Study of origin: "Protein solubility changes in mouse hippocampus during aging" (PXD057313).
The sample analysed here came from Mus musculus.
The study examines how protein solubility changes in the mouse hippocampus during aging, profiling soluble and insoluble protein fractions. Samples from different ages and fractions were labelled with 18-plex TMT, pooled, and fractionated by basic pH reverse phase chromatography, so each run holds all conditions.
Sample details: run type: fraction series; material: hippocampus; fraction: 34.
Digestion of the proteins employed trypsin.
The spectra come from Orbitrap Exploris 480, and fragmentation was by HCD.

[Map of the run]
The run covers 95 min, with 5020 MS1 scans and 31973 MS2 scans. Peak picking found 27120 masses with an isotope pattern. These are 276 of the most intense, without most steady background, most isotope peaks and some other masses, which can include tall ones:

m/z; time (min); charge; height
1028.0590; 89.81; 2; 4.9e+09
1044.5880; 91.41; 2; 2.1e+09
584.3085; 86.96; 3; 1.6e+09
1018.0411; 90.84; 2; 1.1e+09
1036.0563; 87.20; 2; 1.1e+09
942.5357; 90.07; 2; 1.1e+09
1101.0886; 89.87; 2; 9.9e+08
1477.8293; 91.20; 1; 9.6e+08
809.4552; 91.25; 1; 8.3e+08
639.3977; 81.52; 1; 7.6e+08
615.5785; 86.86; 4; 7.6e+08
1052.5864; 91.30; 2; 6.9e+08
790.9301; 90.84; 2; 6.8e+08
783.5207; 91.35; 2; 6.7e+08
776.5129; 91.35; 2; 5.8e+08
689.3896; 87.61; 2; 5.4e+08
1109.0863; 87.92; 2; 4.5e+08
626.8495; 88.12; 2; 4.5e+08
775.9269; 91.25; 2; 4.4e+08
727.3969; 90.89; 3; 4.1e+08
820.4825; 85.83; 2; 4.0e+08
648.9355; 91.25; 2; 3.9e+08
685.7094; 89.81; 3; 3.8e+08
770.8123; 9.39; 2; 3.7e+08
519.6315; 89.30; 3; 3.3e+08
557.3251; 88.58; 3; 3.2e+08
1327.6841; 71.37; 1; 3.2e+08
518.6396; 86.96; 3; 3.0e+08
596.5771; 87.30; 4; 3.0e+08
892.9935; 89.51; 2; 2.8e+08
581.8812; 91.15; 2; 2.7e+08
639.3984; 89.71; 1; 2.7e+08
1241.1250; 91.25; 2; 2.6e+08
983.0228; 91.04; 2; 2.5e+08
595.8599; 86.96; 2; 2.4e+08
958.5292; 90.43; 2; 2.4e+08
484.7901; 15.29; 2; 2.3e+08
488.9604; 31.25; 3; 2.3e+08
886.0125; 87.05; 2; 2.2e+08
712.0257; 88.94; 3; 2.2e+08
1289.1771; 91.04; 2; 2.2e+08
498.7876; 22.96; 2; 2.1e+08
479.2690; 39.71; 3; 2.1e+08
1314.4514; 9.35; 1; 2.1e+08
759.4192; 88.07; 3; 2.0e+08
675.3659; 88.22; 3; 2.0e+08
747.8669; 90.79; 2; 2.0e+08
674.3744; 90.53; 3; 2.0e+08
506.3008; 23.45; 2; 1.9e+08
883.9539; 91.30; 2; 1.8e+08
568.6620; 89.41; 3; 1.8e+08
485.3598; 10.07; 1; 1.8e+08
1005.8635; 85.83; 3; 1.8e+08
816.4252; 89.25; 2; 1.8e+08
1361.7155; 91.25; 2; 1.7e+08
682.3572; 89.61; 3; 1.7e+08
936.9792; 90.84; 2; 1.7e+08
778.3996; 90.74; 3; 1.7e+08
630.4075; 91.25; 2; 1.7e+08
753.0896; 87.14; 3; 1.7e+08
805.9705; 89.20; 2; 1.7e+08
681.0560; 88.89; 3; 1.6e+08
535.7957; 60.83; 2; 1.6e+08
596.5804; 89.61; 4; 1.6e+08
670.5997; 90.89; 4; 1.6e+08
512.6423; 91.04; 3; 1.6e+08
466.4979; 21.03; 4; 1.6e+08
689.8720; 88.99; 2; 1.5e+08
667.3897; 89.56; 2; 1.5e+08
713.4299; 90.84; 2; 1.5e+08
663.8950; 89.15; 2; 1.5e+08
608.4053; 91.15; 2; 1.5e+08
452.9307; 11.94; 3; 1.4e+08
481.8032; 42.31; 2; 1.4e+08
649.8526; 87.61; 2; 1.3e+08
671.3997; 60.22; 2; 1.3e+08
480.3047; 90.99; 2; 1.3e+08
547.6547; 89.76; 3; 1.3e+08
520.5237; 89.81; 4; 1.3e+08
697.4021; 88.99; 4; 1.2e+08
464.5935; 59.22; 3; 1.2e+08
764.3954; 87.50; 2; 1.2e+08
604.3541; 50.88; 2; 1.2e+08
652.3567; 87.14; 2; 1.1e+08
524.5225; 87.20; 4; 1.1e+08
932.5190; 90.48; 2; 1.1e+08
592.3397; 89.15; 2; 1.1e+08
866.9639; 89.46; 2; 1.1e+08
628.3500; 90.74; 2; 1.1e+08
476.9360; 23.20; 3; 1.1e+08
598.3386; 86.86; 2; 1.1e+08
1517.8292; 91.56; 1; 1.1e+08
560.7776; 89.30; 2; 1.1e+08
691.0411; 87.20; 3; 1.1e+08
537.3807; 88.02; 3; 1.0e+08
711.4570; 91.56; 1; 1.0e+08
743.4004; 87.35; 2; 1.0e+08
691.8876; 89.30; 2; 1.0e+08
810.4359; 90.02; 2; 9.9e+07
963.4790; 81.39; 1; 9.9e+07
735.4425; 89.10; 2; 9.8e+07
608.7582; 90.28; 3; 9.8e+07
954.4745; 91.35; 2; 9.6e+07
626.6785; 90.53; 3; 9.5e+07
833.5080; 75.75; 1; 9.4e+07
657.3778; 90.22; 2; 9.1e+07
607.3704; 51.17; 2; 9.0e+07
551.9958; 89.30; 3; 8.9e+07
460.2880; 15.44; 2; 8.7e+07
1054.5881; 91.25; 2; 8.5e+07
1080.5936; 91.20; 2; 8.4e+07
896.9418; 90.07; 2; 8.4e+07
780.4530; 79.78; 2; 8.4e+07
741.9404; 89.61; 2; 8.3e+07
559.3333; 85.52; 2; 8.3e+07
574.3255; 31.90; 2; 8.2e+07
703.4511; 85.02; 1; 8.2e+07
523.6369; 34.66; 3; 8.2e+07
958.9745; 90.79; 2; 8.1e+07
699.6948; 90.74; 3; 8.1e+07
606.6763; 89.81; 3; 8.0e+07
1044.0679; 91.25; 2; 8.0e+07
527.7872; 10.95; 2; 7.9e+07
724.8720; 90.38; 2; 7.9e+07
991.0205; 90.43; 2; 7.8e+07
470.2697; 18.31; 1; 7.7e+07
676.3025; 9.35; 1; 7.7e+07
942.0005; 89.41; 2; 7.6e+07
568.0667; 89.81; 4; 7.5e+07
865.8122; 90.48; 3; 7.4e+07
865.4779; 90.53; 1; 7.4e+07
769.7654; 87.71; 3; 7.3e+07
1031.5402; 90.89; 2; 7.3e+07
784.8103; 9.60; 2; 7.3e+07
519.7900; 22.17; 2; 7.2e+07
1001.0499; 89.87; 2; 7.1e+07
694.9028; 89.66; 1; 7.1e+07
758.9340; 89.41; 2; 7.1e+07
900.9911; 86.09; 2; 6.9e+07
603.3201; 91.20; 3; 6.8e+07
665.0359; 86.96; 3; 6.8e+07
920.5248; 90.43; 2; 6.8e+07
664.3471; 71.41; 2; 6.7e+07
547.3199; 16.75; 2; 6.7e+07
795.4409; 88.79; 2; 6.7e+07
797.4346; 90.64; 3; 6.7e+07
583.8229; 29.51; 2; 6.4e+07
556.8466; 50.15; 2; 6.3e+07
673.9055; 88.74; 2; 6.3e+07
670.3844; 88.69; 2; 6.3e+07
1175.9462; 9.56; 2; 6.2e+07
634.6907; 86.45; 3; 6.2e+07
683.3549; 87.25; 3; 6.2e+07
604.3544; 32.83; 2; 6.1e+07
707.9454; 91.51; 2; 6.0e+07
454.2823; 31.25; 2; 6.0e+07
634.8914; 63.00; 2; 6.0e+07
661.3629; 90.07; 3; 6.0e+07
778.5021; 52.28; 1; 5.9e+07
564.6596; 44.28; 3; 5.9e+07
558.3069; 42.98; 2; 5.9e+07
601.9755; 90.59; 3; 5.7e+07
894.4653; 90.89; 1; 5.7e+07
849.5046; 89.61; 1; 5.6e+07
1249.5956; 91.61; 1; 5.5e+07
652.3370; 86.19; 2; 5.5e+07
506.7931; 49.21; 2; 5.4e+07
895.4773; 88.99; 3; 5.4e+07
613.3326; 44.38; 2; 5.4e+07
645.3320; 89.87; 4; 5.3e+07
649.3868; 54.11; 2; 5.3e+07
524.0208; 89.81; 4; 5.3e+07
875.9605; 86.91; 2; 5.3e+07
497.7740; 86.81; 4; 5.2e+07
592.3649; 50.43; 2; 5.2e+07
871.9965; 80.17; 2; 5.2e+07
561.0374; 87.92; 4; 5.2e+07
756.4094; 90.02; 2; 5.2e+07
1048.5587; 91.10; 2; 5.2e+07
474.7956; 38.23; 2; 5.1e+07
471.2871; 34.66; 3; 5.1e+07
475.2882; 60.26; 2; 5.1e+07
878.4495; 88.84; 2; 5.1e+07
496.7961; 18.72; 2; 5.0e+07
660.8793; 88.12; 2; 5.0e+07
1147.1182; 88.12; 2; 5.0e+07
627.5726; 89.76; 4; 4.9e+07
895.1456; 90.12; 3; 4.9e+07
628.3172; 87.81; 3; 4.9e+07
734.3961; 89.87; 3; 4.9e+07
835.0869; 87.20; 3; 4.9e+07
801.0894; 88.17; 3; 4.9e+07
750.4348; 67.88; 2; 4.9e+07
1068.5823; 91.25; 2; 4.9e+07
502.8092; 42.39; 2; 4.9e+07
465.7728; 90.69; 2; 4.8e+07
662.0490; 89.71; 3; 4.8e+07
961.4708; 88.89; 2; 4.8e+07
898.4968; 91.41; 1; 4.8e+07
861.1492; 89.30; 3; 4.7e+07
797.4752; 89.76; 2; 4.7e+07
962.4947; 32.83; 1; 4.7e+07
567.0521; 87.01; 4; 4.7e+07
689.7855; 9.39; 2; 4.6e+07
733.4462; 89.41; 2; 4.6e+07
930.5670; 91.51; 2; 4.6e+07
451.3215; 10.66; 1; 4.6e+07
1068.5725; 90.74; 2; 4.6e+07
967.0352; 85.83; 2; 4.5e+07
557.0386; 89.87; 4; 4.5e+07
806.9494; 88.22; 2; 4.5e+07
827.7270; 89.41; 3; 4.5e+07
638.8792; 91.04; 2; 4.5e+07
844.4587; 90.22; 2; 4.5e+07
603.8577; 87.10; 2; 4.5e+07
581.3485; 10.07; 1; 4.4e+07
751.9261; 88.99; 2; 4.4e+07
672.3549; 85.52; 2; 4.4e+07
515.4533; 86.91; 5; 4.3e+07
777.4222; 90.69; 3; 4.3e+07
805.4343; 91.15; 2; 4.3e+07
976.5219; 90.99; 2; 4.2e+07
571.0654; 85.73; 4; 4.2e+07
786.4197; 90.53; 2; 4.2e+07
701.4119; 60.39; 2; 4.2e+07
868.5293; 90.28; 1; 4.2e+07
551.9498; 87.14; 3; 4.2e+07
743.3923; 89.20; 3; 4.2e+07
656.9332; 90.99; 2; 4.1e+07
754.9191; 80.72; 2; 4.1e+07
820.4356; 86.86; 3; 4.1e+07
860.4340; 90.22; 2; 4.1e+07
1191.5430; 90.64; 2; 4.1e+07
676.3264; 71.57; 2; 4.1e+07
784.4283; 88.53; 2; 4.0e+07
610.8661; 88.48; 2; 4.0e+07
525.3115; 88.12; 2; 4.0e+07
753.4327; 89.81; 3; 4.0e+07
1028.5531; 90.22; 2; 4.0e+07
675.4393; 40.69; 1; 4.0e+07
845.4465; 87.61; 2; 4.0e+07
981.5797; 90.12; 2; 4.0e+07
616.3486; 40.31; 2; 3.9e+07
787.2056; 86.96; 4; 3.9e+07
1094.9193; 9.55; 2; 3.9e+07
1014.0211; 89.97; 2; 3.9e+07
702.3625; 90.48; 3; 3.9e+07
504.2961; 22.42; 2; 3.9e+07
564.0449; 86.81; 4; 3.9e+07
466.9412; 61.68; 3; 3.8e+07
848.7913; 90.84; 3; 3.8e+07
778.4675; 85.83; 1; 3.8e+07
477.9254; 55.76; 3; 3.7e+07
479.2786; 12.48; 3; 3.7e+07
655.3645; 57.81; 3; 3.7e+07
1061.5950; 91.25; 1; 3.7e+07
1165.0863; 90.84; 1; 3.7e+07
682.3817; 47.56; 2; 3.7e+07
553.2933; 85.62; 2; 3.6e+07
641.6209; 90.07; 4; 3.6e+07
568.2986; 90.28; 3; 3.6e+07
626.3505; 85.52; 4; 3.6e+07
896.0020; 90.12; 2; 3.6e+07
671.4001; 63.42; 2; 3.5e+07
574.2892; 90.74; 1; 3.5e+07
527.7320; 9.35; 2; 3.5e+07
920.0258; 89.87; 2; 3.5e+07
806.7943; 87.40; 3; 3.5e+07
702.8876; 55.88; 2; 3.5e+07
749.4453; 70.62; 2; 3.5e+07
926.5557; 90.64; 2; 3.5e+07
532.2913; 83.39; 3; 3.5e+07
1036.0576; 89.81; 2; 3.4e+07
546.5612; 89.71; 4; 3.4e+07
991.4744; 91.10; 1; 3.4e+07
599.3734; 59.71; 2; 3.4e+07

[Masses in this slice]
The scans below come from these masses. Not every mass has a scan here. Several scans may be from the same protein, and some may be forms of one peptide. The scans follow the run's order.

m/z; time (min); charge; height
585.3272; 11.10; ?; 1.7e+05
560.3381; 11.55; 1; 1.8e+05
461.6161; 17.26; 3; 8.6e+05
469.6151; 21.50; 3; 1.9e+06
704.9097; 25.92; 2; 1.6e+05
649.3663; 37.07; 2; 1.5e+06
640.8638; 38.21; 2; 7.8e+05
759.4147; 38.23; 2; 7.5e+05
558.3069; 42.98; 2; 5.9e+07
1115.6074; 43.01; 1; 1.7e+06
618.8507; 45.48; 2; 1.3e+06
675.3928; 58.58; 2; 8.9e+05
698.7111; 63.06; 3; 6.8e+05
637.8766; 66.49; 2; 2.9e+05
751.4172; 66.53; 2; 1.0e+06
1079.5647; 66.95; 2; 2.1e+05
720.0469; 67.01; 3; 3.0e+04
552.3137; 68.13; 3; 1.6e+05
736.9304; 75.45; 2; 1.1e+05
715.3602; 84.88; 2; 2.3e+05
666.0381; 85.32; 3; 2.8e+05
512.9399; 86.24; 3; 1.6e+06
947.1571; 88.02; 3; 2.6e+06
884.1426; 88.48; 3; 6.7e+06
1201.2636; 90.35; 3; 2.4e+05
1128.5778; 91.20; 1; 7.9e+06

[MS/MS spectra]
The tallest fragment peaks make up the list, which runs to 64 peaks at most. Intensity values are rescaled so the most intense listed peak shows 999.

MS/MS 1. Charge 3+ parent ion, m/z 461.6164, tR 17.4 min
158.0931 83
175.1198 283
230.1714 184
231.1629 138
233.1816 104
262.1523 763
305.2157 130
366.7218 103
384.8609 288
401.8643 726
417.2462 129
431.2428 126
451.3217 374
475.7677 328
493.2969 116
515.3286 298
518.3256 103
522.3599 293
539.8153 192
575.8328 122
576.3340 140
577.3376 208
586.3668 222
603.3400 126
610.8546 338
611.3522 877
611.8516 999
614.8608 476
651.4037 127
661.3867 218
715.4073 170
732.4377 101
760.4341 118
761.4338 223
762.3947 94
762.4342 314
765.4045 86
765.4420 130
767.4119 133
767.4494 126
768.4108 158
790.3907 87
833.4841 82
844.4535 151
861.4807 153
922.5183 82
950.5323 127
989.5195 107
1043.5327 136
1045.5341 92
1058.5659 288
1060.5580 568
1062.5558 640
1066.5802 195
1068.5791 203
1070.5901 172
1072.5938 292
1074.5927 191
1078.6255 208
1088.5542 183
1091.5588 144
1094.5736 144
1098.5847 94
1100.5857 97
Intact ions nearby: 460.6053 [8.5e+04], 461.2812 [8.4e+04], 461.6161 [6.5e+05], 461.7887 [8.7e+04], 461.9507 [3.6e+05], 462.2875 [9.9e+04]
Suggested sequence: (+304.21)-RAAEEAK(+304.21), probability 0.90
From: Radixin (Rdx, P26043)
Peaks accounted for:
  231.16 b(1)^2
  305.22 intact tag
  366.72 b(4)^2
  431.24 b(5)^2
  451.32 y(1)
  515.33 b(2)-17
  522.36 y(2)
  586.37 b(3)-17
  651.40 y(3)
  715.41 b(4)-17
  732.44 b(4)
  762.43 y(4)-18
  833.48 a(5)
  844.45 b(5)-17
  861.48 b(5)
  922.52 y(6)

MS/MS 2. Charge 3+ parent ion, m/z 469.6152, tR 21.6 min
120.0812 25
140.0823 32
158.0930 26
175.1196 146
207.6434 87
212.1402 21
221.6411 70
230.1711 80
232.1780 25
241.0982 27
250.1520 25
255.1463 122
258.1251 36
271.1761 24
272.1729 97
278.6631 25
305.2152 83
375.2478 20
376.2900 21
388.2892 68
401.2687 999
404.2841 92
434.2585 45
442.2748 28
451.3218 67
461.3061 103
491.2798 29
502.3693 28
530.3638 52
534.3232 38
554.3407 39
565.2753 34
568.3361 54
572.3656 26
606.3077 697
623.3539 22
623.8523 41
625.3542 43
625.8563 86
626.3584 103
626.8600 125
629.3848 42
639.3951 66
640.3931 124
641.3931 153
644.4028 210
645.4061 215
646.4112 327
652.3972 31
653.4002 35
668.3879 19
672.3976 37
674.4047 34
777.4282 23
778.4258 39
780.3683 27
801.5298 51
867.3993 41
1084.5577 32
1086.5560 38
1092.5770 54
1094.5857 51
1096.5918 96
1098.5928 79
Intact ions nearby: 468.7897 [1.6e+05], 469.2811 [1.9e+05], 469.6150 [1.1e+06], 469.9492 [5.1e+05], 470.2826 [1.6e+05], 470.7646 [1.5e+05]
Suggested sequence: (+304.21)-EGDPK(+304.21)PR, probability 0.95
From: LRP chaperone MESD (Mesd, Q9ERE7)
Peaks accounted for:
  158.09 y(1)-17
  175.12 y(1)
  255.15 y(2)-17
  272.17 y(2)
  305.22 intact tag
  401.27 y(4)^2
  434.26 b(1)
  491.28 b(2)
  502.37 int. PK(+304.21)-28
  530.36 int. PK(+304.21)
  568.34 b(5)^2
  606.31 b(3)
  801.53 y(4)

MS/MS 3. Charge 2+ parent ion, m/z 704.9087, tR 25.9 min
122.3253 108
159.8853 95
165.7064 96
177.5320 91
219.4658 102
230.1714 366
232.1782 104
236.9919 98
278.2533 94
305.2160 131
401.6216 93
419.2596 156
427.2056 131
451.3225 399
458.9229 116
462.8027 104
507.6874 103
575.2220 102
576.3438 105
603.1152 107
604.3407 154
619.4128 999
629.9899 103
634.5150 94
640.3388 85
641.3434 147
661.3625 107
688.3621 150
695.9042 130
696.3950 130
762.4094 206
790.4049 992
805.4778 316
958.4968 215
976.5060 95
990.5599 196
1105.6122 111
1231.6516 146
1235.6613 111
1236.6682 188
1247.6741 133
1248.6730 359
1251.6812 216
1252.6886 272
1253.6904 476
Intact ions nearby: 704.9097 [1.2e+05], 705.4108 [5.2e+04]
Suggested sequence: (+304.21)-NGQGEPAK(+304.21), probability 0.95
From: Peptidyl-prolyl cis-trans isomerase NIMA-interacting 1 (Pin1, Q9QUR7)
Peaks accounted for:
  305.22 intact tag
  419.26 b(1)
  451.32 y(1)
  576.34 a(3)
  604.34 b(3)
  619.41 y(3)
  661.36 b(4)
  695.90 prec-18^2
  696.40 prec-17^2
  762.41 a(5)
  790.40 b(5)
  805.48 y(5)
  958.50 b(7)
  990.56 y(7)

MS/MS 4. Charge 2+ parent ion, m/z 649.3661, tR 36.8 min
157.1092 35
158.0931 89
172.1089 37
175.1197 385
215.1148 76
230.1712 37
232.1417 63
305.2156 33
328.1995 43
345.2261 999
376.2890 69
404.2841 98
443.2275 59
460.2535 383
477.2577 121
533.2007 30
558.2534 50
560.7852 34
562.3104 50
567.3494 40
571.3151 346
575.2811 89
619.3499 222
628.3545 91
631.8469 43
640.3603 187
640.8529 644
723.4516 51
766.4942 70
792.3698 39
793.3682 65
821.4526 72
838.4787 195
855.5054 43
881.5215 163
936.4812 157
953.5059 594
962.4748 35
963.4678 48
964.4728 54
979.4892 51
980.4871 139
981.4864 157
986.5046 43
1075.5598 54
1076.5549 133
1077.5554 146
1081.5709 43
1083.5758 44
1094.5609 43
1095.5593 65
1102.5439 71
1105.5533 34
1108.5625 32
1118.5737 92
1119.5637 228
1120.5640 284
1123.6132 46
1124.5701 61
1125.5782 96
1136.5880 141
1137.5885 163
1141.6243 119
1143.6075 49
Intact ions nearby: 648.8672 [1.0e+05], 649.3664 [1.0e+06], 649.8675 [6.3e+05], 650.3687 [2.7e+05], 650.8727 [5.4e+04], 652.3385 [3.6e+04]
Suggested sequence: (+304.21)-VYRDDIGR, probability 0.99
From: AP-2 complex subunit mu (Ap2m1, P84091)
Peaks accounted for:
  157.11 y(1)-18
  158.09 y(1)-17
  175.12 y(1)
  215.11 y(2)-17
  232.14 y(2)
  305.22 intact tag
  328.20 y(3)-17
  345.23 y(3)
  376.29 a(1)
  404.28 b(1)
  443.23 y(4)-17
  460.25 y(4)
  477.26 b(5)^2
  558.25 y(5)-17
  562.31 b(7)^2
  567.35 b(2)
  575.28 y(5)
  640.36 prec-18^2
  640.85 prec-17^2
  723.45 b(3)
  821.45 b(4)-17
  838.48 b(4)
  936.48 b(5)-17
  953.51 b(5)
  1123.61 b(7)

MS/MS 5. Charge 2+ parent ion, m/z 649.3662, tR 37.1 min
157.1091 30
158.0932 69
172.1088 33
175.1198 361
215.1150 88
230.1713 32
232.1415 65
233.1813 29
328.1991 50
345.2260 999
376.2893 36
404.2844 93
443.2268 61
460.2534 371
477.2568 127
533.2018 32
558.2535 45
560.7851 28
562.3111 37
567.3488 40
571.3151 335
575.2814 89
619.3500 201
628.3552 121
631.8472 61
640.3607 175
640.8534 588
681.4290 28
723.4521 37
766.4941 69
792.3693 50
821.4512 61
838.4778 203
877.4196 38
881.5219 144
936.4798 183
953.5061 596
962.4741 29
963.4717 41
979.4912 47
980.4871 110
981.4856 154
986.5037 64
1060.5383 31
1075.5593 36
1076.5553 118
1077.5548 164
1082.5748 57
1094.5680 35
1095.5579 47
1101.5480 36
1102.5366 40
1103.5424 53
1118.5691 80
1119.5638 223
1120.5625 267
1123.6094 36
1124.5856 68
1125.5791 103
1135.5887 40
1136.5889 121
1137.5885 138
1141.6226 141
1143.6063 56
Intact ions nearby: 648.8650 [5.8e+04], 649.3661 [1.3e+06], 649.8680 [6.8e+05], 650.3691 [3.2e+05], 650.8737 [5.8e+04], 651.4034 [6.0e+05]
Same precursor as scan 4 and at about the same time. Shared peaks include that scan's b(5)^2, b(7), b(7)^2, y(1), y(2), y(3), y(4) and y(5).
Suggested sequence: (+304.21)-VYRDDIGR, probability 0.99
From: AP-2 complex subunit mu (Ap2m1, P84091)
Peaks accounted for:
  157.11 y(1)-18
  158.09 y(1)-17
  175.12 y(1)
  215.12 y(2)-17
  232.14 y(2)
  328.20 y(3)-17
  345.23 y(3)
  376.29 a(1)
  404.28 b(1)
  443.23 y(4)-17
  460.25 y(4)
  477.26 b(5)^2
  558.25 y(5)-17
  562.31 b(7)^2
  567.35 b(2)
  575.28 y(5)
  640.36 prec-18^2
  640.85 prec-17^2
  723.45 b(3)
  821.45 b(4)-17
  838.48 b(4)
  877.42 y(7)-17
  936.48 b(5)-17
  953.51 b(5)
  1123.61 b(7)

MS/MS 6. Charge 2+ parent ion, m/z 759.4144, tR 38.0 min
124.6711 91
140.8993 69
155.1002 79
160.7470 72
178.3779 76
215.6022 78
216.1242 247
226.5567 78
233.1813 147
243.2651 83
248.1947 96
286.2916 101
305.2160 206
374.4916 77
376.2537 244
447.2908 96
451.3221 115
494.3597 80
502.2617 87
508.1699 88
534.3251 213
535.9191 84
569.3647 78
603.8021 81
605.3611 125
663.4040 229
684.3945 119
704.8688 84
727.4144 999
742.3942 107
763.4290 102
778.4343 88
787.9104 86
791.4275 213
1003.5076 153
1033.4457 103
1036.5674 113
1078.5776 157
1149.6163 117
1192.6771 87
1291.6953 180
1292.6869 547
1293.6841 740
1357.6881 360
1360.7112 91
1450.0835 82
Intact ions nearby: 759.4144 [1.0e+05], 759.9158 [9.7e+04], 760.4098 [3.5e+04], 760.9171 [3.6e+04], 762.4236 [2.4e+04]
Suggested sequence: (+304.21)-AASAADM(+15.99)EK(+304.21), probability 0.90
From: Brain-enriched guanylate kinase-associated (Begain, F8WIG2)
Peaks accounted for:
  305.22 intact tag
  376.25 b(1)
  447.29 b(2)
  451.32 y(1)
  534.33 b(3)
  605.36 b(4)
  663.40 y(3)-64
  727.41 prec-64^2
  763.43 a(6)
  778.43 y(4)-64
  791.43 b(6)
  1003.51 b(8)-64
  1078.58 y(8)-64

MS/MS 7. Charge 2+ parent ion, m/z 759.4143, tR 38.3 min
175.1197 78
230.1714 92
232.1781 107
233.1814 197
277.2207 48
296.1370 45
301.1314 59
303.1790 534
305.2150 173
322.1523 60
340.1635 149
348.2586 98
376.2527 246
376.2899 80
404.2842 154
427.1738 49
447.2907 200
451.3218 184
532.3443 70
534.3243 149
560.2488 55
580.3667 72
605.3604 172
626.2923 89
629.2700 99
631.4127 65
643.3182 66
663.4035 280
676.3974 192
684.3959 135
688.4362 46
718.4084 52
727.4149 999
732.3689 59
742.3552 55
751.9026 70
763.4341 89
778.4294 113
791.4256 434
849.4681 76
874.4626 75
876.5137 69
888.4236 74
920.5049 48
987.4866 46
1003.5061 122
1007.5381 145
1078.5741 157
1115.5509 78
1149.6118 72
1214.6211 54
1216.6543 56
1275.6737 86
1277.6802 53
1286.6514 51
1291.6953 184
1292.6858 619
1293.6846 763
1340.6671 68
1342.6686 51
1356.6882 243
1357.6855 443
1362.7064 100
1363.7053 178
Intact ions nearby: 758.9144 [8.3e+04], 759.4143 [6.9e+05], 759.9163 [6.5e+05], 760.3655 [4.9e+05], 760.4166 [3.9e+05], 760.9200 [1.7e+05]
The same precursor as scan 6 and at about the same time. The peaks in common include scan 6's b(1), b(2), b(3), b(4), b(6) and y(1).
Suggested sequence: (+304.21)-AASAADM(+15.99)EK(+304.21), probability 0.99
From: Brain-enriched guanylate kinase-associated (Begain, F8WIG2)
Peaks accounted for:
  305.22 intact tag
  348.26 a(1)
  376.25 b(1)
  447.29 b(2)
  451.32 y(1)
  534.32 b(3)
  580.37 y(2)
  605.36 b(4)
  663.40 y(3)-64
  676.40 b(5)
  727.41 prec-64^2
  763.43 a(6)
  778.43 y(4)-64
  791.43 b(6)
  849.47 y(5)-64
  874.46 b(7)-64
  920.50 y(6)-64
  1003.51 b(8)-64
  1007.54 y(7)-64
  1078.57 y(8)-64
Probably co-isolated: (+304.21)-VQVGSTPQDQR (2+, m/z 759.92): y(1) 175.12, y(2) 303.18, b(2) 532.34, b(3) 631.41, y(5) 643.32, b(4) 688.44, b(6) 876.51, y(8) 888.42, y(9) 987.49, y(10) 1115.55, b(9) 1216.65

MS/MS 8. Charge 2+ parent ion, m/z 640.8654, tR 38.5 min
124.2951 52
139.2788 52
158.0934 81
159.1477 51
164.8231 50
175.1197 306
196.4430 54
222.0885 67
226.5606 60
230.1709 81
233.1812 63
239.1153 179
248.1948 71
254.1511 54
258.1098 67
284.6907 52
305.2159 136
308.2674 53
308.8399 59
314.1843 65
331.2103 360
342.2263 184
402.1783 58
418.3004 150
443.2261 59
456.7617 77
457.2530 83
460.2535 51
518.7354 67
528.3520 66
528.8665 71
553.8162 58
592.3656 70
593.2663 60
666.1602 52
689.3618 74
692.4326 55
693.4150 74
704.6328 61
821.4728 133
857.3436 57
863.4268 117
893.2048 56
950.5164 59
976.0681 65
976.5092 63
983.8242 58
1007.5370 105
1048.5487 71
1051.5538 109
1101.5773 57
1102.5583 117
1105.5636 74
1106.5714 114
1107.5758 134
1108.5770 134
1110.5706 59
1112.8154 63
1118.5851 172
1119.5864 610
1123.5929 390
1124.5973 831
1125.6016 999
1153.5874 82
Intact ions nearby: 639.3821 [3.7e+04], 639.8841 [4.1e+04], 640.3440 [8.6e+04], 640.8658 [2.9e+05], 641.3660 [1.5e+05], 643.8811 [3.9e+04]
Suggested sequence: (+304.21)-LSSTQEGVR, probability 0.99
From: Proteasome adapter and scaffold protein ECM29 (Ecpas, Q6PDI5)
Peaks accounted for:
  158.09 y(1)-17
  175.12 y(1)
  305.22 intact tag
  314.18 y(3)-17
  331.21 y(3)
  418.30 b(1)
  443.23 y(4)-17
  460.25 y(4)
  592.37 b(3)
  689.36 y(6)
  693.42 b(4)
  821.47 b(5)
  863.43 y(8)
  950.52 b(6)
  1007.54 b(7)

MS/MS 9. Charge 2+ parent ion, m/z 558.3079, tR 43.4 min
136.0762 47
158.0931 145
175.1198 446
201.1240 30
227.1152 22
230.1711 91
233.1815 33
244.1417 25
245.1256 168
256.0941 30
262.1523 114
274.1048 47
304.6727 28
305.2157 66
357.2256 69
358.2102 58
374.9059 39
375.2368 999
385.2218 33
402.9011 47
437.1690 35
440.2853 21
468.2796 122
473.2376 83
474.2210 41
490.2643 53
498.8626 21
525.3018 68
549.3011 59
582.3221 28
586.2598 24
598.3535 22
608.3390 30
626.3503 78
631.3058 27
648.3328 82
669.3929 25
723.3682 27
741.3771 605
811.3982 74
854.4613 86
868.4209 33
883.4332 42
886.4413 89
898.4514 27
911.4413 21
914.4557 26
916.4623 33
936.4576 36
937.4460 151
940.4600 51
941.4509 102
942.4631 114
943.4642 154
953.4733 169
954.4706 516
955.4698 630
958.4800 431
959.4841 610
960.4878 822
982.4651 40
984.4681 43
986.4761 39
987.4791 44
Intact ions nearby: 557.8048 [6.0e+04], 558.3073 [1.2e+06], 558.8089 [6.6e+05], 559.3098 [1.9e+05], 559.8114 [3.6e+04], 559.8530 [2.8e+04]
Suggested sequence: (+304.21)-YGTDLSR, probability 0.99
From: Sodium/potassium-transporting ATPase subunit alpha-1 (Atp1a1, Q8VDN2)
Peaks accounted for:
  136.08 Imm-Y
  158.09 y(1)-17
  175.12 y(1)
  201.12 int. LS
  244.14 y(2)-18
  245.13 y(2)-17
  256.09 int. GTD-18
  262.15 y(2)
  274.10 int. GTD
  305.22 intact tag
  357.23 y(3)-18
  358.21 y(3)-17
  375.24 y(3)
  440.29 a(1)
  468.28 b(1)
  473.24 y(4)-17
  490.26 y(4)
  525.30 b(2)
  549.30 prec-18^2
  598.35 a(3)
  608.34 b(3)-18
  626.35 b(3)
  631.31 y(6)-17
  648.33 y(6)
  723.37 b(4)-18
  741.38 b(4)
  854.46 b(5)

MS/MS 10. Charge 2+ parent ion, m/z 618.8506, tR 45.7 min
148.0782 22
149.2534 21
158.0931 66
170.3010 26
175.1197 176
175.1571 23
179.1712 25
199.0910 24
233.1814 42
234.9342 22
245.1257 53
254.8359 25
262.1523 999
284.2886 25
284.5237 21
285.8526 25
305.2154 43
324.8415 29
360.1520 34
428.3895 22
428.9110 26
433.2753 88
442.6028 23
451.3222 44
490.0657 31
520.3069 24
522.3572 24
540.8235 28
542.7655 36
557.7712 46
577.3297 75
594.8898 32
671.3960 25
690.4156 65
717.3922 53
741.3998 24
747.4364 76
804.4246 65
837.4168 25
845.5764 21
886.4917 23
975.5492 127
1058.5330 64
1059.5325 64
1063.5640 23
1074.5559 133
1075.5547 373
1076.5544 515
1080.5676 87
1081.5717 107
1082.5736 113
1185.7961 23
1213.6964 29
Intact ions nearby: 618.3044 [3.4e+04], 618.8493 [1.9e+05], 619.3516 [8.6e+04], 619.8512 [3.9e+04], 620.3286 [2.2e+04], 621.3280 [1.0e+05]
Suggested sequence: (+304.21)-QSGIGLDSR, probability 0.99
From: Apoptosis-inducing factor 3 (Aifm3, Q3TY86)
Peaks accounted for:
  158.09 y(1)-17
  175.12 y(1)
  245.13 y(2)-17
  262.15 y(2)
  305.22 intact tag
  360.15 y(3)-17
  433.28 b(1)
  520.31 b(2)
  577.33 b(3)
  690.42 b(4)
  717.39 y(7)
  747.44 b(5)
  804.42 y(8)
  975.55 b(7)

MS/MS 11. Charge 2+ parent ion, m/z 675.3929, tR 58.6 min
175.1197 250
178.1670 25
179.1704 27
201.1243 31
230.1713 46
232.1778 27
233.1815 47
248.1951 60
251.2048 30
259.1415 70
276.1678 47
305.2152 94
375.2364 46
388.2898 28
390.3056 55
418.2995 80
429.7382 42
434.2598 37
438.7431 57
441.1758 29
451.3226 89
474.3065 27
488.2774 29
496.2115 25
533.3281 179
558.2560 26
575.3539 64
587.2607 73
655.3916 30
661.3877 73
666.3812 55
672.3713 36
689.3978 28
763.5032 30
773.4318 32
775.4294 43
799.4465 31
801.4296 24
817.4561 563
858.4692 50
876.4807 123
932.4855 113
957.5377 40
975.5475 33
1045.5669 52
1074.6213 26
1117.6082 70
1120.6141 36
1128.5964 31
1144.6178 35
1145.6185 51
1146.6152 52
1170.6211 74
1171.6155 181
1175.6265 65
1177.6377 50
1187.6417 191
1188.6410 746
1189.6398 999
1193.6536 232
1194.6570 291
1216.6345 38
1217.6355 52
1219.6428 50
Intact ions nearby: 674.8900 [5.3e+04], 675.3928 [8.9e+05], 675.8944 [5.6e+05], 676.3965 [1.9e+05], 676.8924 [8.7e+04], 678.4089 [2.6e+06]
Suggested sequence: (+304.21)-IDQNTVVTR, probability 0.99
From: Microtubule-associated tumor suppressor candidate 2 homolog (Mtus2, Q3UHD3)
Peaks accounted for:
  175.12 y(1)
  259.14 y(2)-17
  276.17 y(2)
  305.22 intact tag
  375.24 y(3)
  390.31 a(1)
  418.30 b(1)
  474.31 y(4)
  533.33 b(2)
  575.35 y(5)
  661.39 b(3)
  666.38 prec-18^2
  672.37 y(6)-17
  689.40 y(6)
  775.43 b(4)
  799.45 y(7)-18
  817.46 y(7)
  858.47 b(5)-18
  876.48 b(5)
  932.49 y(8)
  957.54 b(6)-18
  975.55 b(6)
  1074.62 b(7)

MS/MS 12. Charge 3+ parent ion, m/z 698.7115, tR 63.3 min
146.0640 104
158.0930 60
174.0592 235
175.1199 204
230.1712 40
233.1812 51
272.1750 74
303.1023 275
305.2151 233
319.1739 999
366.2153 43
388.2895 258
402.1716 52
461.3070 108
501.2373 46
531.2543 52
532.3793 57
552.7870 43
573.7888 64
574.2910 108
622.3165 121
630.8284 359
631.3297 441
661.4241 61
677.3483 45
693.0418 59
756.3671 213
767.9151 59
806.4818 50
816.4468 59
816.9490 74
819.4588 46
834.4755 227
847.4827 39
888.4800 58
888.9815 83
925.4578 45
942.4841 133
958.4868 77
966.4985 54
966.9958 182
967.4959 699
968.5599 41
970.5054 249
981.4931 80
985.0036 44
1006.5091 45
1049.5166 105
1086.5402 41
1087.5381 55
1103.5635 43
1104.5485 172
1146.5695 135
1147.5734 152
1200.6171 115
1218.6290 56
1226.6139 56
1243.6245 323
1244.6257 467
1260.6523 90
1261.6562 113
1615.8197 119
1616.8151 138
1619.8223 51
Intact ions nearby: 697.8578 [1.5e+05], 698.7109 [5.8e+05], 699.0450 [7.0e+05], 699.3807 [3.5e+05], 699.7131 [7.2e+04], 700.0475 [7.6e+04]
Suggested sequence: (+42.01)-MEVK(+304.21)PPPGRPQPDSGR, probability 0.99
From: Heterogeneous nuclear ribonucleoprotein A3 (Hnrnpa3, Q8BG05)
Peaks accounted for:
  146.06 a(1)
  158.09 y(1)-17
  174.06 b(1)
  175.12 y(1)
  303.10 b(2)
  305.22 intact tag
  319.17 y(3)
  402.17 b(3)
  531.25 y(5)
  532.38 int. VK(+304.21)
  573.79 y(11)-17^2
  622.32 y(12)-17^2
  630.83 y(12)^2
  631.33 y(12)^2 13C
  661.42 int. EVK(+304.21)
  693.04 prec-17^3
  756.37 y(7)
  806.48 a(4)
  834.48 b(4)
  888.48 b(13)^2
  888.98 b(13)^2 13C
  1049.52 y(10)-17
  1146.57 y(11)-17
  1147.57 y(11)-17 13C
  1243.62 y(12)-17
  1244.63 y(12)-17 13C
  1260.65 y(12)
  1261.66 y(12) 13C

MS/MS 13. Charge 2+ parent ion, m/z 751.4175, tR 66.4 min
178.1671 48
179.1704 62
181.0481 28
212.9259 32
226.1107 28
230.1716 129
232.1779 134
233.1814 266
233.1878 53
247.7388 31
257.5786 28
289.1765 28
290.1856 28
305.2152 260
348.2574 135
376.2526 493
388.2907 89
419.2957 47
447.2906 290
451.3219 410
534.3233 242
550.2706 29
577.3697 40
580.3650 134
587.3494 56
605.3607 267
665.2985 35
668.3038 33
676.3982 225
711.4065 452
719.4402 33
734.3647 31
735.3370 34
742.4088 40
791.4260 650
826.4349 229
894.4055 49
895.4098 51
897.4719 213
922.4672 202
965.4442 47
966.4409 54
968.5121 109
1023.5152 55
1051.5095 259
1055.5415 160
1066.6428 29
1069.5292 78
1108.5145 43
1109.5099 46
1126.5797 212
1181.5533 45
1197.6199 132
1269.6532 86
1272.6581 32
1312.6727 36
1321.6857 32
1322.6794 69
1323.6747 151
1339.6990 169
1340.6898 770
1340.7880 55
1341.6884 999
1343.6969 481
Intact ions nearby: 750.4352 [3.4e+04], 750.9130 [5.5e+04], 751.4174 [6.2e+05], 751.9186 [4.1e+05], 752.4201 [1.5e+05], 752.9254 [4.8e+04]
Against scan 7, this peptide measures about 15.99 Da lighter. Recurring here: scan 7's b(1), b(2), b(3), b(4), b(5), b(6), y(1) and y(2).
Suggested sequence: (+304.21)-AASAADMEK(+304.21), probability 0.99
From: Brain-enriched guanylate kinase-associated (Begain, F8WIG2)
Peaks accounted for:
  305.22 intact tag
  348.26 a(1)
  376.25 b(1)
  419.30 a(2)
  447.29 b(2)
  451.32 y(1)
  534.32 b(3)
  577.37 a(4)
  580.37 y(2)
  587.35 b(4)-18
  605.36 b(4)
  676.40 b(5)
  711.41 y(3)
  742.41 prec-18^2
  791.43 b(6)
  826.43 y(4)
  897.47 y(5)
  922.47 b(7)
  968.51 y(6)
  1023.52 a(8)
  1051.51 b(8)
  1055.54 y(7)
  1126.58 y(8)

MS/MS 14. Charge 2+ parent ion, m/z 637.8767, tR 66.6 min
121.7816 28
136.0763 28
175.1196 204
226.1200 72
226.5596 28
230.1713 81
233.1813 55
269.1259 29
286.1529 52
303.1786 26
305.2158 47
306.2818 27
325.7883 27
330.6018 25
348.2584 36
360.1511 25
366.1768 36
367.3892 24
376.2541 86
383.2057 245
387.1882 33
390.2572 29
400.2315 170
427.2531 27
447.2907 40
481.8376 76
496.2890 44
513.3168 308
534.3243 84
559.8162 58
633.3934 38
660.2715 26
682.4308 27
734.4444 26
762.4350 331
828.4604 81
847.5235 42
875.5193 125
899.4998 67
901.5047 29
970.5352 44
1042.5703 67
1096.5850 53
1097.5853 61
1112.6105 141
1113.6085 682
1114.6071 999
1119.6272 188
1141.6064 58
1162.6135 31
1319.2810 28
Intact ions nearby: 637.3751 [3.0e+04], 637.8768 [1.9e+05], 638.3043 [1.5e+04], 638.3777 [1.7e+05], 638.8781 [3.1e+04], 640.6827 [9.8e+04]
Suggested sequence: (+304.21)-AASVELPQR, probability 0.99
From: Striated muscle-specific serine/threonine-protein kinase (Speg, Q62407)
Peaks accounted for:
  175.12 y(1)
  286.15 y(2)-17
  303.18 y(2)
  305.22 intact tag
  348.26 a(1)
  376.25 b(1)
  383.21 y(3)-17
  387.19 int. ASVE
  400.23 y(3)
  447.29 b(2)
  496.29 y(4)-17
  513.32 y(4)
  534.32 b(3)
  633.39 b(4)
  734.44 a(5)
  762.44 b(5)
  828.46 y(7)
  847.52 a(6)
  875.52 b(6)
  899.50 y(8)

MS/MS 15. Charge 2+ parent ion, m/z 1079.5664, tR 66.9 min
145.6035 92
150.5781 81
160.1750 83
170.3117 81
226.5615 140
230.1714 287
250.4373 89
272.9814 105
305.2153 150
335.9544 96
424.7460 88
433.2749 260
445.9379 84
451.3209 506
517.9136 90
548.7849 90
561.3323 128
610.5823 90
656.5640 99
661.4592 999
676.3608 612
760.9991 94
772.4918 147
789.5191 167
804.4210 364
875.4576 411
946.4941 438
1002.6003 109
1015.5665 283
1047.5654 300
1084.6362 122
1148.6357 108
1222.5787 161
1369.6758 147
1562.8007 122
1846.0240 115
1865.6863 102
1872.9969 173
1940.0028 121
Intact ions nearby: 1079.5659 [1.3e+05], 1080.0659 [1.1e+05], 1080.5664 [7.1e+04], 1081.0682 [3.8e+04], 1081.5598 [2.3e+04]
Suggested sequence: (+304.21)-QQDGAAAM(+15.99)EM(+15.99)QPLK(+304.21), probability 0.99
From: Plasma membrane calcium-transporting ATPase 2 (Atp2b2, Q9R0K7)
Peaks accounted for:
  305.22 intact tag
  433.27 b(1)
  451.32 y(1)
  561.33 b(2)
  661.46 y(3)
  676.36 b(3)
  772.49 y(4)-17
  789.52 y(4)
  804.42 b(5)
  875.46 b(6)
  946.49 b(7)
  1047.57 prec-64^2
  1148.64 y(7)-64
  1222.58 b(9)

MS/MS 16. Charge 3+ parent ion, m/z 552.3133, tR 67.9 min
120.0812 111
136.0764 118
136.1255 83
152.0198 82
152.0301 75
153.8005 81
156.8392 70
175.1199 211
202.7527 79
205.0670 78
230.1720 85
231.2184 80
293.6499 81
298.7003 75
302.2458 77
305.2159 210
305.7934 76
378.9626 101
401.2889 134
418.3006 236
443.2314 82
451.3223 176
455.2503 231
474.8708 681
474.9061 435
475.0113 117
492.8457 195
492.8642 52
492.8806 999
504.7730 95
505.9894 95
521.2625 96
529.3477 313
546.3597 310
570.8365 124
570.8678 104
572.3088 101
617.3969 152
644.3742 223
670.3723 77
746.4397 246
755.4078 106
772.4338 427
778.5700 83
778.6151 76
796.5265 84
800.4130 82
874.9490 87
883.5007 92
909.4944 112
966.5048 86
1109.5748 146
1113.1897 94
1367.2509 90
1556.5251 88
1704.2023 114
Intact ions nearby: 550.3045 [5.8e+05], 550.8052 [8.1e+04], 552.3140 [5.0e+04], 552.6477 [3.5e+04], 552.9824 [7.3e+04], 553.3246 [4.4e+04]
Suggested sequence: (+304.21)-LQAEHQDQLLR, probability 0.99
From: Microtubule-associated tumor suppressor candidate 2 homolog (Mtus2, Q3UHD3)
Peaks accounted for:
  175.12 y(1)
  305.22 intact tag
  401.29 y(3)
  418.30 b(1)
  455.25 y(7)^2
  529.35 y(4)
  546.36 b(2)
  617.40 b(3)
  644.37 y(5)
  746.44 b(4)
  755.41 y(6)-17
  772.43 y(6)
  883.50 b(5)
  909.49 y(7)
  1109.57 y(9)

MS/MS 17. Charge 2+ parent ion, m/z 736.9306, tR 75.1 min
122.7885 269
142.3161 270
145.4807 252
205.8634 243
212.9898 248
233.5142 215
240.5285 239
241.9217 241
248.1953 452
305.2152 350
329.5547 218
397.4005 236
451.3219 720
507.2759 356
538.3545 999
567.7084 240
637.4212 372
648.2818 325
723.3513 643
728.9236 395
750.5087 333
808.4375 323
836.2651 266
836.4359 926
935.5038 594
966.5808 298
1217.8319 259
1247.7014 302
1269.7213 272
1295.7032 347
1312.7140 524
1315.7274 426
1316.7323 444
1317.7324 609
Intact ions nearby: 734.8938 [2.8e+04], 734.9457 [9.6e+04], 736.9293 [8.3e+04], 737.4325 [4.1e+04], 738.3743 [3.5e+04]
Suggested sequence: (+304.21)-SDSELVSK(+304.21), probability 0.99
From: Phosphatidate phosphatase LPIN1 (Lpin1, Q91ZP3)
Peaks accounted for:
  305.22 intact tag
  451.32 y(1)
  507.28 b(2)
  538.35 y(2)
  637.42 y(3)
  723.35 b(4)
  750.51 y(4)
  808.44 a(5)
  836.44 b(5)
  935.50 b(6)
  966.58 y(6)

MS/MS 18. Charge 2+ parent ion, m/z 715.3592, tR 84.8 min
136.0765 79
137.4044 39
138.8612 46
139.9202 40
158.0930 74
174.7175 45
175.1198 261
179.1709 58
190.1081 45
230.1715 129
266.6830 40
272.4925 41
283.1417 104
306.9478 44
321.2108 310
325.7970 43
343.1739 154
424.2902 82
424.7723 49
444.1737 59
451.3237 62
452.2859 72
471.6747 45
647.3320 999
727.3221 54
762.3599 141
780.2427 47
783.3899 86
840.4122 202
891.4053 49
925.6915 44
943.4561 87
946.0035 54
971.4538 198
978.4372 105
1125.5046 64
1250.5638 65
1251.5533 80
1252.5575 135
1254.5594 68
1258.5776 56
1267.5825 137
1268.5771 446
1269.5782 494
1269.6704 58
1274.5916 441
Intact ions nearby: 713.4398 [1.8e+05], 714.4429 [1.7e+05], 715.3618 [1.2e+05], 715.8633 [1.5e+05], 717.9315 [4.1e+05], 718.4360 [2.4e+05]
Suggested sequence: (+304.21)-FSEDGMVNAR, probability 0.99
From: Teneurin-3 (Tenm3, Q9WTS6)
Peaks accounted for:
  158.09 y(1)-17
  175.12 y(1)
  343.17 y(3)-17
  424.29 a(1)
  452.29 b(1)
  647.33 y(6)
  762.36 y(7)
  783.39 b(4)
  840.41 b(5)
  891.41 y(8)
  943.46 a(6)
  971.45 b(6)
  978.44 y(9)

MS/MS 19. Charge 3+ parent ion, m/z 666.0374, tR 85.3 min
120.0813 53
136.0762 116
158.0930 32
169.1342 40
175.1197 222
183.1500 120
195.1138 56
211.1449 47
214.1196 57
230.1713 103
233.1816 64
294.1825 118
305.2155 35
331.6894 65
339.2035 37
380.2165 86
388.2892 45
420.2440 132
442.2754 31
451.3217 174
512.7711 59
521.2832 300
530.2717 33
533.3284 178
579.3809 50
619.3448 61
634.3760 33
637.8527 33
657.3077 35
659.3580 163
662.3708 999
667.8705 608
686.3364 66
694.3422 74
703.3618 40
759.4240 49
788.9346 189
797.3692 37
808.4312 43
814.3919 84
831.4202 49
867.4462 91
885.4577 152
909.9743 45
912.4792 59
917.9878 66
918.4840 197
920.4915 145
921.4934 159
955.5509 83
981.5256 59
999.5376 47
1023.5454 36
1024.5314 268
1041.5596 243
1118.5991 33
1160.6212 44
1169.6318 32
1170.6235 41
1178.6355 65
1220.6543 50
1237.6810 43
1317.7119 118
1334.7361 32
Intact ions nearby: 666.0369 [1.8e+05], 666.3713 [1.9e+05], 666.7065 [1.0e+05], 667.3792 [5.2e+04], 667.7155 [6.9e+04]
Suggested sequence: (+304.21)-DIEPPVPIQGNSNRR, probability 0.99
From: Protein MON2 homolog (Mon2, Q80TL7)
Peaks accounted for:
  158.09 y(1)-17
  175.12 y(1)
  183.15 int. PI-28
  195.11 int. PP
  211.14 int. PI
  294.18 int. PPV
  305.22 intact tag
  339.20 int. PIQ
  420.24 b(1)
  512.77 y(9)-17^2
  521.28 y(9)^2
  533.33 b(2)
  619.34 y(11)^2
  634.38 a(3)
  659.36 y(12)-17^2
  662.37 b(3)
  667.87 y(12)^2
  686.34 y(6)-17
  703.36 y(6)
  759.42 b(4)
  788.93 y(14)^2
  814.39 y(7)-17
  831.42 y(7)
  955.55 b(6)
  1023.55 y(9)-18
  1024.53 y(9)-17
  1041.56 y(9)
  1220.65 y(11)-17
  1237.68 y(11)
  1317.71 y(12)-17
  1334.74 y(12)

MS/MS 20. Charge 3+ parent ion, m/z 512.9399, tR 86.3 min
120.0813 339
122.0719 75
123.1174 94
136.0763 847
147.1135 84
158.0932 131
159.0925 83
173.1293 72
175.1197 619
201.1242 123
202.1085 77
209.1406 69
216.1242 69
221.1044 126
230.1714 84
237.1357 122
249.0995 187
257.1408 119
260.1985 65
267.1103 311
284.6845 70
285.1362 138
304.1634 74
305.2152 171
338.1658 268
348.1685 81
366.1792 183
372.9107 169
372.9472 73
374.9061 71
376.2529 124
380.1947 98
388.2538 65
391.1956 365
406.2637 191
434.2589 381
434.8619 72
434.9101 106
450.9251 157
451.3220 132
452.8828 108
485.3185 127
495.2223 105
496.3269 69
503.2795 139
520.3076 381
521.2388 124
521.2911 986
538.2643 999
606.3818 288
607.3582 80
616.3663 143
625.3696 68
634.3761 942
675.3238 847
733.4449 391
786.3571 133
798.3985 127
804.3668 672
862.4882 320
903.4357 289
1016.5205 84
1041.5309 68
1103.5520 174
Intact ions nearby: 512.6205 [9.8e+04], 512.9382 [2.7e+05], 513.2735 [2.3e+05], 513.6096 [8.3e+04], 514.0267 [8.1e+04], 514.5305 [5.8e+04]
Suggested sequence: (+304.21)-ESLVEHFSER, probability 0.99
From: E3 ubiquitin-protein ligase SHPRH (Shprh, Q7TPQ3)
Peaks accounted for:
  120.08 Imm-F
  158.09 y(1)-17
  173.13 int. SL-28
  175.12 y(1)
  201.12 int. SL
  249.10 int. EH-18
  257.14 int. HF-28
  267.11 int. EH
  285.14 int. HF
  304.16 y(2)
  305.22 intact tag
  338.17 y(5)^2
  348.17 int. VEH-18
  366.18 int. VEH
  391.20 y(3)
  406.26 a(1)
  434.26 b(1)
  503.28 b(2)-18
  521.24 y(4)-17
  521.29 b(2)
  538.26 y(4)
  606.38 a(3)
  616.37 b(3)-18
  634.38 b(3)
  675.32 y(5)
  733.44 b(4)
  786.36 y(6)-18
  804.37 y(6)
  862.49 b(5)
  903.44 y(7)
  1016.52 y(8)
  1103.55 y(9)

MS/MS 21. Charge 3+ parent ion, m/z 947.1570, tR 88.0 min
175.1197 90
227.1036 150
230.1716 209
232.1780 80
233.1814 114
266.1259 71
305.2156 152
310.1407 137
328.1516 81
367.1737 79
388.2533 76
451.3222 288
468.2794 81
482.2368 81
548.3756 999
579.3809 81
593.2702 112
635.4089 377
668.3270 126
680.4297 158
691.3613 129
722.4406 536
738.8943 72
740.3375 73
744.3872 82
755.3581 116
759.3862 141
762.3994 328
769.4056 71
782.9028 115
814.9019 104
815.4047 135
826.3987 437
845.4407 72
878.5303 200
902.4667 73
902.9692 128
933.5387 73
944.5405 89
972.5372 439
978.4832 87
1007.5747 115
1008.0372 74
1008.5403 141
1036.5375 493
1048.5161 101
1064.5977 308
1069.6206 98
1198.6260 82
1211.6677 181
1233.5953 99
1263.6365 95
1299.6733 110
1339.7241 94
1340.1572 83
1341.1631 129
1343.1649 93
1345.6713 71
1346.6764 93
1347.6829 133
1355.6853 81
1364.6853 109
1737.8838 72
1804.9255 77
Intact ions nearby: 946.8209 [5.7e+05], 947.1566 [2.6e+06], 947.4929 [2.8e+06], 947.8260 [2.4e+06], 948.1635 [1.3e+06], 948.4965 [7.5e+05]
Suggested sequence: (+304.21)-M(+15.99)SESAPLPETHQFGEGVSSPK(+304.21), probability 0.99
From: Neurosecretory protein VGF (Vgf, Q0VGU4)
Peaks accounted for:
  227.10 int. PE
  266.13 int. HQ
  305.22 intact tag
  310.14 int. PET-18
  328.15 int. PET
  367.17 int. THQ
  451.32 y(1)
  548.38 y(2)
  593.27 int. PETHQ
  635.41 y(3)
  668.33 b(3)
  691.36 b(4)-64
  722.44 y(4)
  738.89 y(11)^2
  740.34 int. PETHQF
  755.36 b(4)
  762.40 b(5)-64
  814.90 b(12)^2
  815.40 b(12)^2 13C
  826.40 b(5)
  878.53 y(6)
  902.47 y(14)^2
  902.97 y(14)^2 13C
  972.54 b(7)-64
  1007.57 y(7)
  1008.54 a(7)
  1036.54 b(7)
  1064.60 y(8)
  1198.63 b(9)-64
  1211.67 y(9)
  1299.67 b(10)-64
  1339.72 y(10)
  1345.67 b(10)-18
  1346.68 b(10)-18 13C
  1347.68 b(10)-18 13C2

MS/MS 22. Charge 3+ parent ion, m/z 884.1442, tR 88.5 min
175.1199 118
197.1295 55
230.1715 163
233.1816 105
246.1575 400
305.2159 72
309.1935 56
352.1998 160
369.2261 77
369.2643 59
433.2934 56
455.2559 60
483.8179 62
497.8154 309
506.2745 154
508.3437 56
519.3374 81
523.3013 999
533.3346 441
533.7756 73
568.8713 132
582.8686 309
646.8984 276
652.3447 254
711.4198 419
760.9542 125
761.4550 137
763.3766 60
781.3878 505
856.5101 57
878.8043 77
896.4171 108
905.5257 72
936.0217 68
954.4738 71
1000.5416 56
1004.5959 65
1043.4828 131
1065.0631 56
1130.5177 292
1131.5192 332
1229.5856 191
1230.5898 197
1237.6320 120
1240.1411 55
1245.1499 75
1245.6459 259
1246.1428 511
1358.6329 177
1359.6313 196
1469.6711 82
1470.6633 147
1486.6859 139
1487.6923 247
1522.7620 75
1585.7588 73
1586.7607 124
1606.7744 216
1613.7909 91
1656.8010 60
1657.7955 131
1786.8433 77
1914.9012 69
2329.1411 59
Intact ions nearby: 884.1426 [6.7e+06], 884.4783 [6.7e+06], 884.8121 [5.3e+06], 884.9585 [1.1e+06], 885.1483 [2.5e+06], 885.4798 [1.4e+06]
Suggested sequence: (+304.21)-K(+304.21)QEAVQEVSFDEEPGPPR, probability 0.99
From: Microtubule-associated serine/threonine-protein kinase 3 (Mast3, Q3U214)
Peaks accounted for:
  175.12 y(1)
  305.22 intact tag
  352.20 y(3)-17
  369.23 y(3)
  369.26 b(1)^2
  433.29 b(2)^2
  497.82 b(3)^2
  506.27 y(5)-17
  523.30 y(5)
  533.33 b(4)^2
  582.87 b(5)^2
  646.90 b(6)^2
  652.34 y(6)
  711.42 b(7)^2
  760.95 b(8)^2
  761.46 b(8)^2 13C
  763.38 y(7)-18
  781.39 y(7)
  896.42 y(8)
  1043.48 y(9)
  1130.52 y(10)
  1131.52 y(10) 13C
  1229.59 y(11)
  1230.59 y(11) 13C
  1358.63 y(12)
  1359.63 y(12) 13C
  1469.67 y(13)-17
  1486.69 y(13)
  1487.69 y(13) 13C
  1585.76 y(14)
  1586.76 y(14) 13C
  1656.80 y(15)

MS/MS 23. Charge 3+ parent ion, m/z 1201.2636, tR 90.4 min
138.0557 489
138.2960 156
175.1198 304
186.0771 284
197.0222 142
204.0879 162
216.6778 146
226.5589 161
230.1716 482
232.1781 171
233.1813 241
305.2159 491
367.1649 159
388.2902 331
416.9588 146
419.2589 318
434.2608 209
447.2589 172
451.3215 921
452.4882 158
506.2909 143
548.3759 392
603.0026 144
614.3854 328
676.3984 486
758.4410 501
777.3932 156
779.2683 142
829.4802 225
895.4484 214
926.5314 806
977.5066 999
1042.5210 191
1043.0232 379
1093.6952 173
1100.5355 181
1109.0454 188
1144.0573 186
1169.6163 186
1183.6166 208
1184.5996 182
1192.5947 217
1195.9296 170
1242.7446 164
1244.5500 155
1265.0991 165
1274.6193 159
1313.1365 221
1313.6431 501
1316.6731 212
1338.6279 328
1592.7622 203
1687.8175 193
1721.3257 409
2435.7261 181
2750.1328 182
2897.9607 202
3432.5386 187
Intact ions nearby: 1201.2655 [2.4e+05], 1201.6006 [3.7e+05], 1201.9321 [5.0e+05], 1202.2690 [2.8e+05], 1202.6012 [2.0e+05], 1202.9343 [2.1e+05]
Suggested sequence: (+304.21)-NSGIWDSPELDRNPAEEASSSEPAGSYK(+304.21), probability 0.90
From: Rho guanine nucleotide exchange factor 11 (Arhgef11, Q68FM7)
Peaks accounted for:
  305.22 intact tag
  419.26 b(1)
  451.32 y(1)
  506.29 b(2)
  614.39 y(2)
  676.40 b(4)
  758.44 y(4)
  829.48 y(5)
  926.53 y(6)
  977.51 b(6)
  1042.52 y(17)^2
  1043.02 y(17)^2 13C
  1265.10 b(21)-18^2
  1313.14 y(22)^2
  1313.64 y(22)^2 13C
  1316.67 y(10)
  1338.63 b(22)^2

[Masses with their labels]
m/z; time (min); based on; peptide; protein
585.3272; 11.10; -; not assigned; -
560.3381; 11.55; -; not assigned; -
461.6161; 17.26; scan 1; (+304.21)-RAAEEAK(+304.21); Rdx
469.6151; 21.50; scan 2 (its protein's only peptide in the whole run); (+304.21)-EGDPK(+304.21)PR; Mesd (rests on one peptide)
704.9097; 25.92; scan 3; (+304.21)-NGQGEPAK(+304.21); Pin1
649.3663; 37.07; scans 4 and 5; (+304.21)-VYRDDIGR; Ap2m1
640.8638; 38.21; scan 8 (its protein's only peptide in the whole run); (+304.21)-LSSTQEGVR; Ecpas (rests on one peptide)
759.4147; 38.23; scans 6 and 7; (+304.21)-AASAADM(+15.99)EK(+304.21); Begain
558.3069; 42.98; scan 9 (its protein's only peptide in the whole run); (+304.21)-YGTDLSR; Atp1a1 (rests on one peptide)
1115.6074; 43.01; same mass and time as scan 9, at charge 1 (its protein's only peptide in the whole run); (+304.21)-YGTDLSR; Atp1a1 (rests on one peptide)
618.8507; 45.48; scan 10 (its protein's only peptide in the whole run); (+304.21)-QSGIGLDSR; Aifm3 (rests on one peptide)
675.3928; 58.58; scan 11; (+304.21)-IDQNTVVTR; Mtus2
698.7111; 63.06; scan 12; (+42.01)-MEVK(+304.21)PPPGRPQPDSGR; Hnrnpa3
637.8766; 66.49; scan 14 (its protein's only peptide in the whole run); (+304.21)-AASVELPQR; Speg (rests on one peptide)
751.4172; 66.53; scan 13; (+304.21)-AASAADMEK(+304.21); Begain
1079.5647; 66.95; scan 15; (+304.21)-QQDGAAAM(+15.99)EM(+15.99)QPLK(+304.21); Atp2b2
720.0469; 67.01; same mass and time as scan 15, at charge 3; (+304.21)-QQDGAAAM(+15.99)EM(+15.99)QPLK(+304.21); Atp2b2
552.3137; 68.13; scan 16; (+304.21)-LQAEHQDQLLR; Mtus2
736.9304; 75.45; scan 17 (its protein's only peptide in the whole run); (+304.21)-SDSELVSK(+304.21); Lpin1 (rests on one peptide)
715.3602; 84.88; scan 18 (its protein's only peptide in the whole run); (+304.21)-FSEDGMVNAR; Tenm3 (rests on one peptide)
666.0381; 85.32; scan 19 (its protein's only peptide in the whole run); (+304.21)-DIEPPVPIQGNSNRR; Mon2 (rests on one peptide)
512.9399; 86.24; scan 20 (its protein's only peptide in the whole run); (+304.21)-ESLVEHFSER; Shprh (rests on one peptide)
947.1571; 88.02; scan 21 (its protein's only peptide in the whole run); (+304.21)-M(+15.99)SESAPLPETHQFGEGVSSPK(+304.21); Vgf (rests on one peptide)
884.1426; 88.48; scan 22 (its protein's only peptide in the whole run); (+304.21)-K(+304.21)QEAVQEVSFDEEPGPPR; Mast3 (rests on one peptide)
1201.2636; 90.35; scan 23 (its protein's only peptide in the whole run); (+304.21)-NSGIWDSPELDRNPAEEASSSEPAGSYK(+304.21); Arhgef11 (rests on one peptide)
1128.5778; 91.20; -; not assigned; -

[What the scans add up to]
- Scans 11 and 16: 2 peptides of Microtubule-associated tumor suppressor candidate 2 homolog (Mtus2, Q3UHD3). These scans cover residues 1099-1109 and 1275-1283 of its 1353 residues.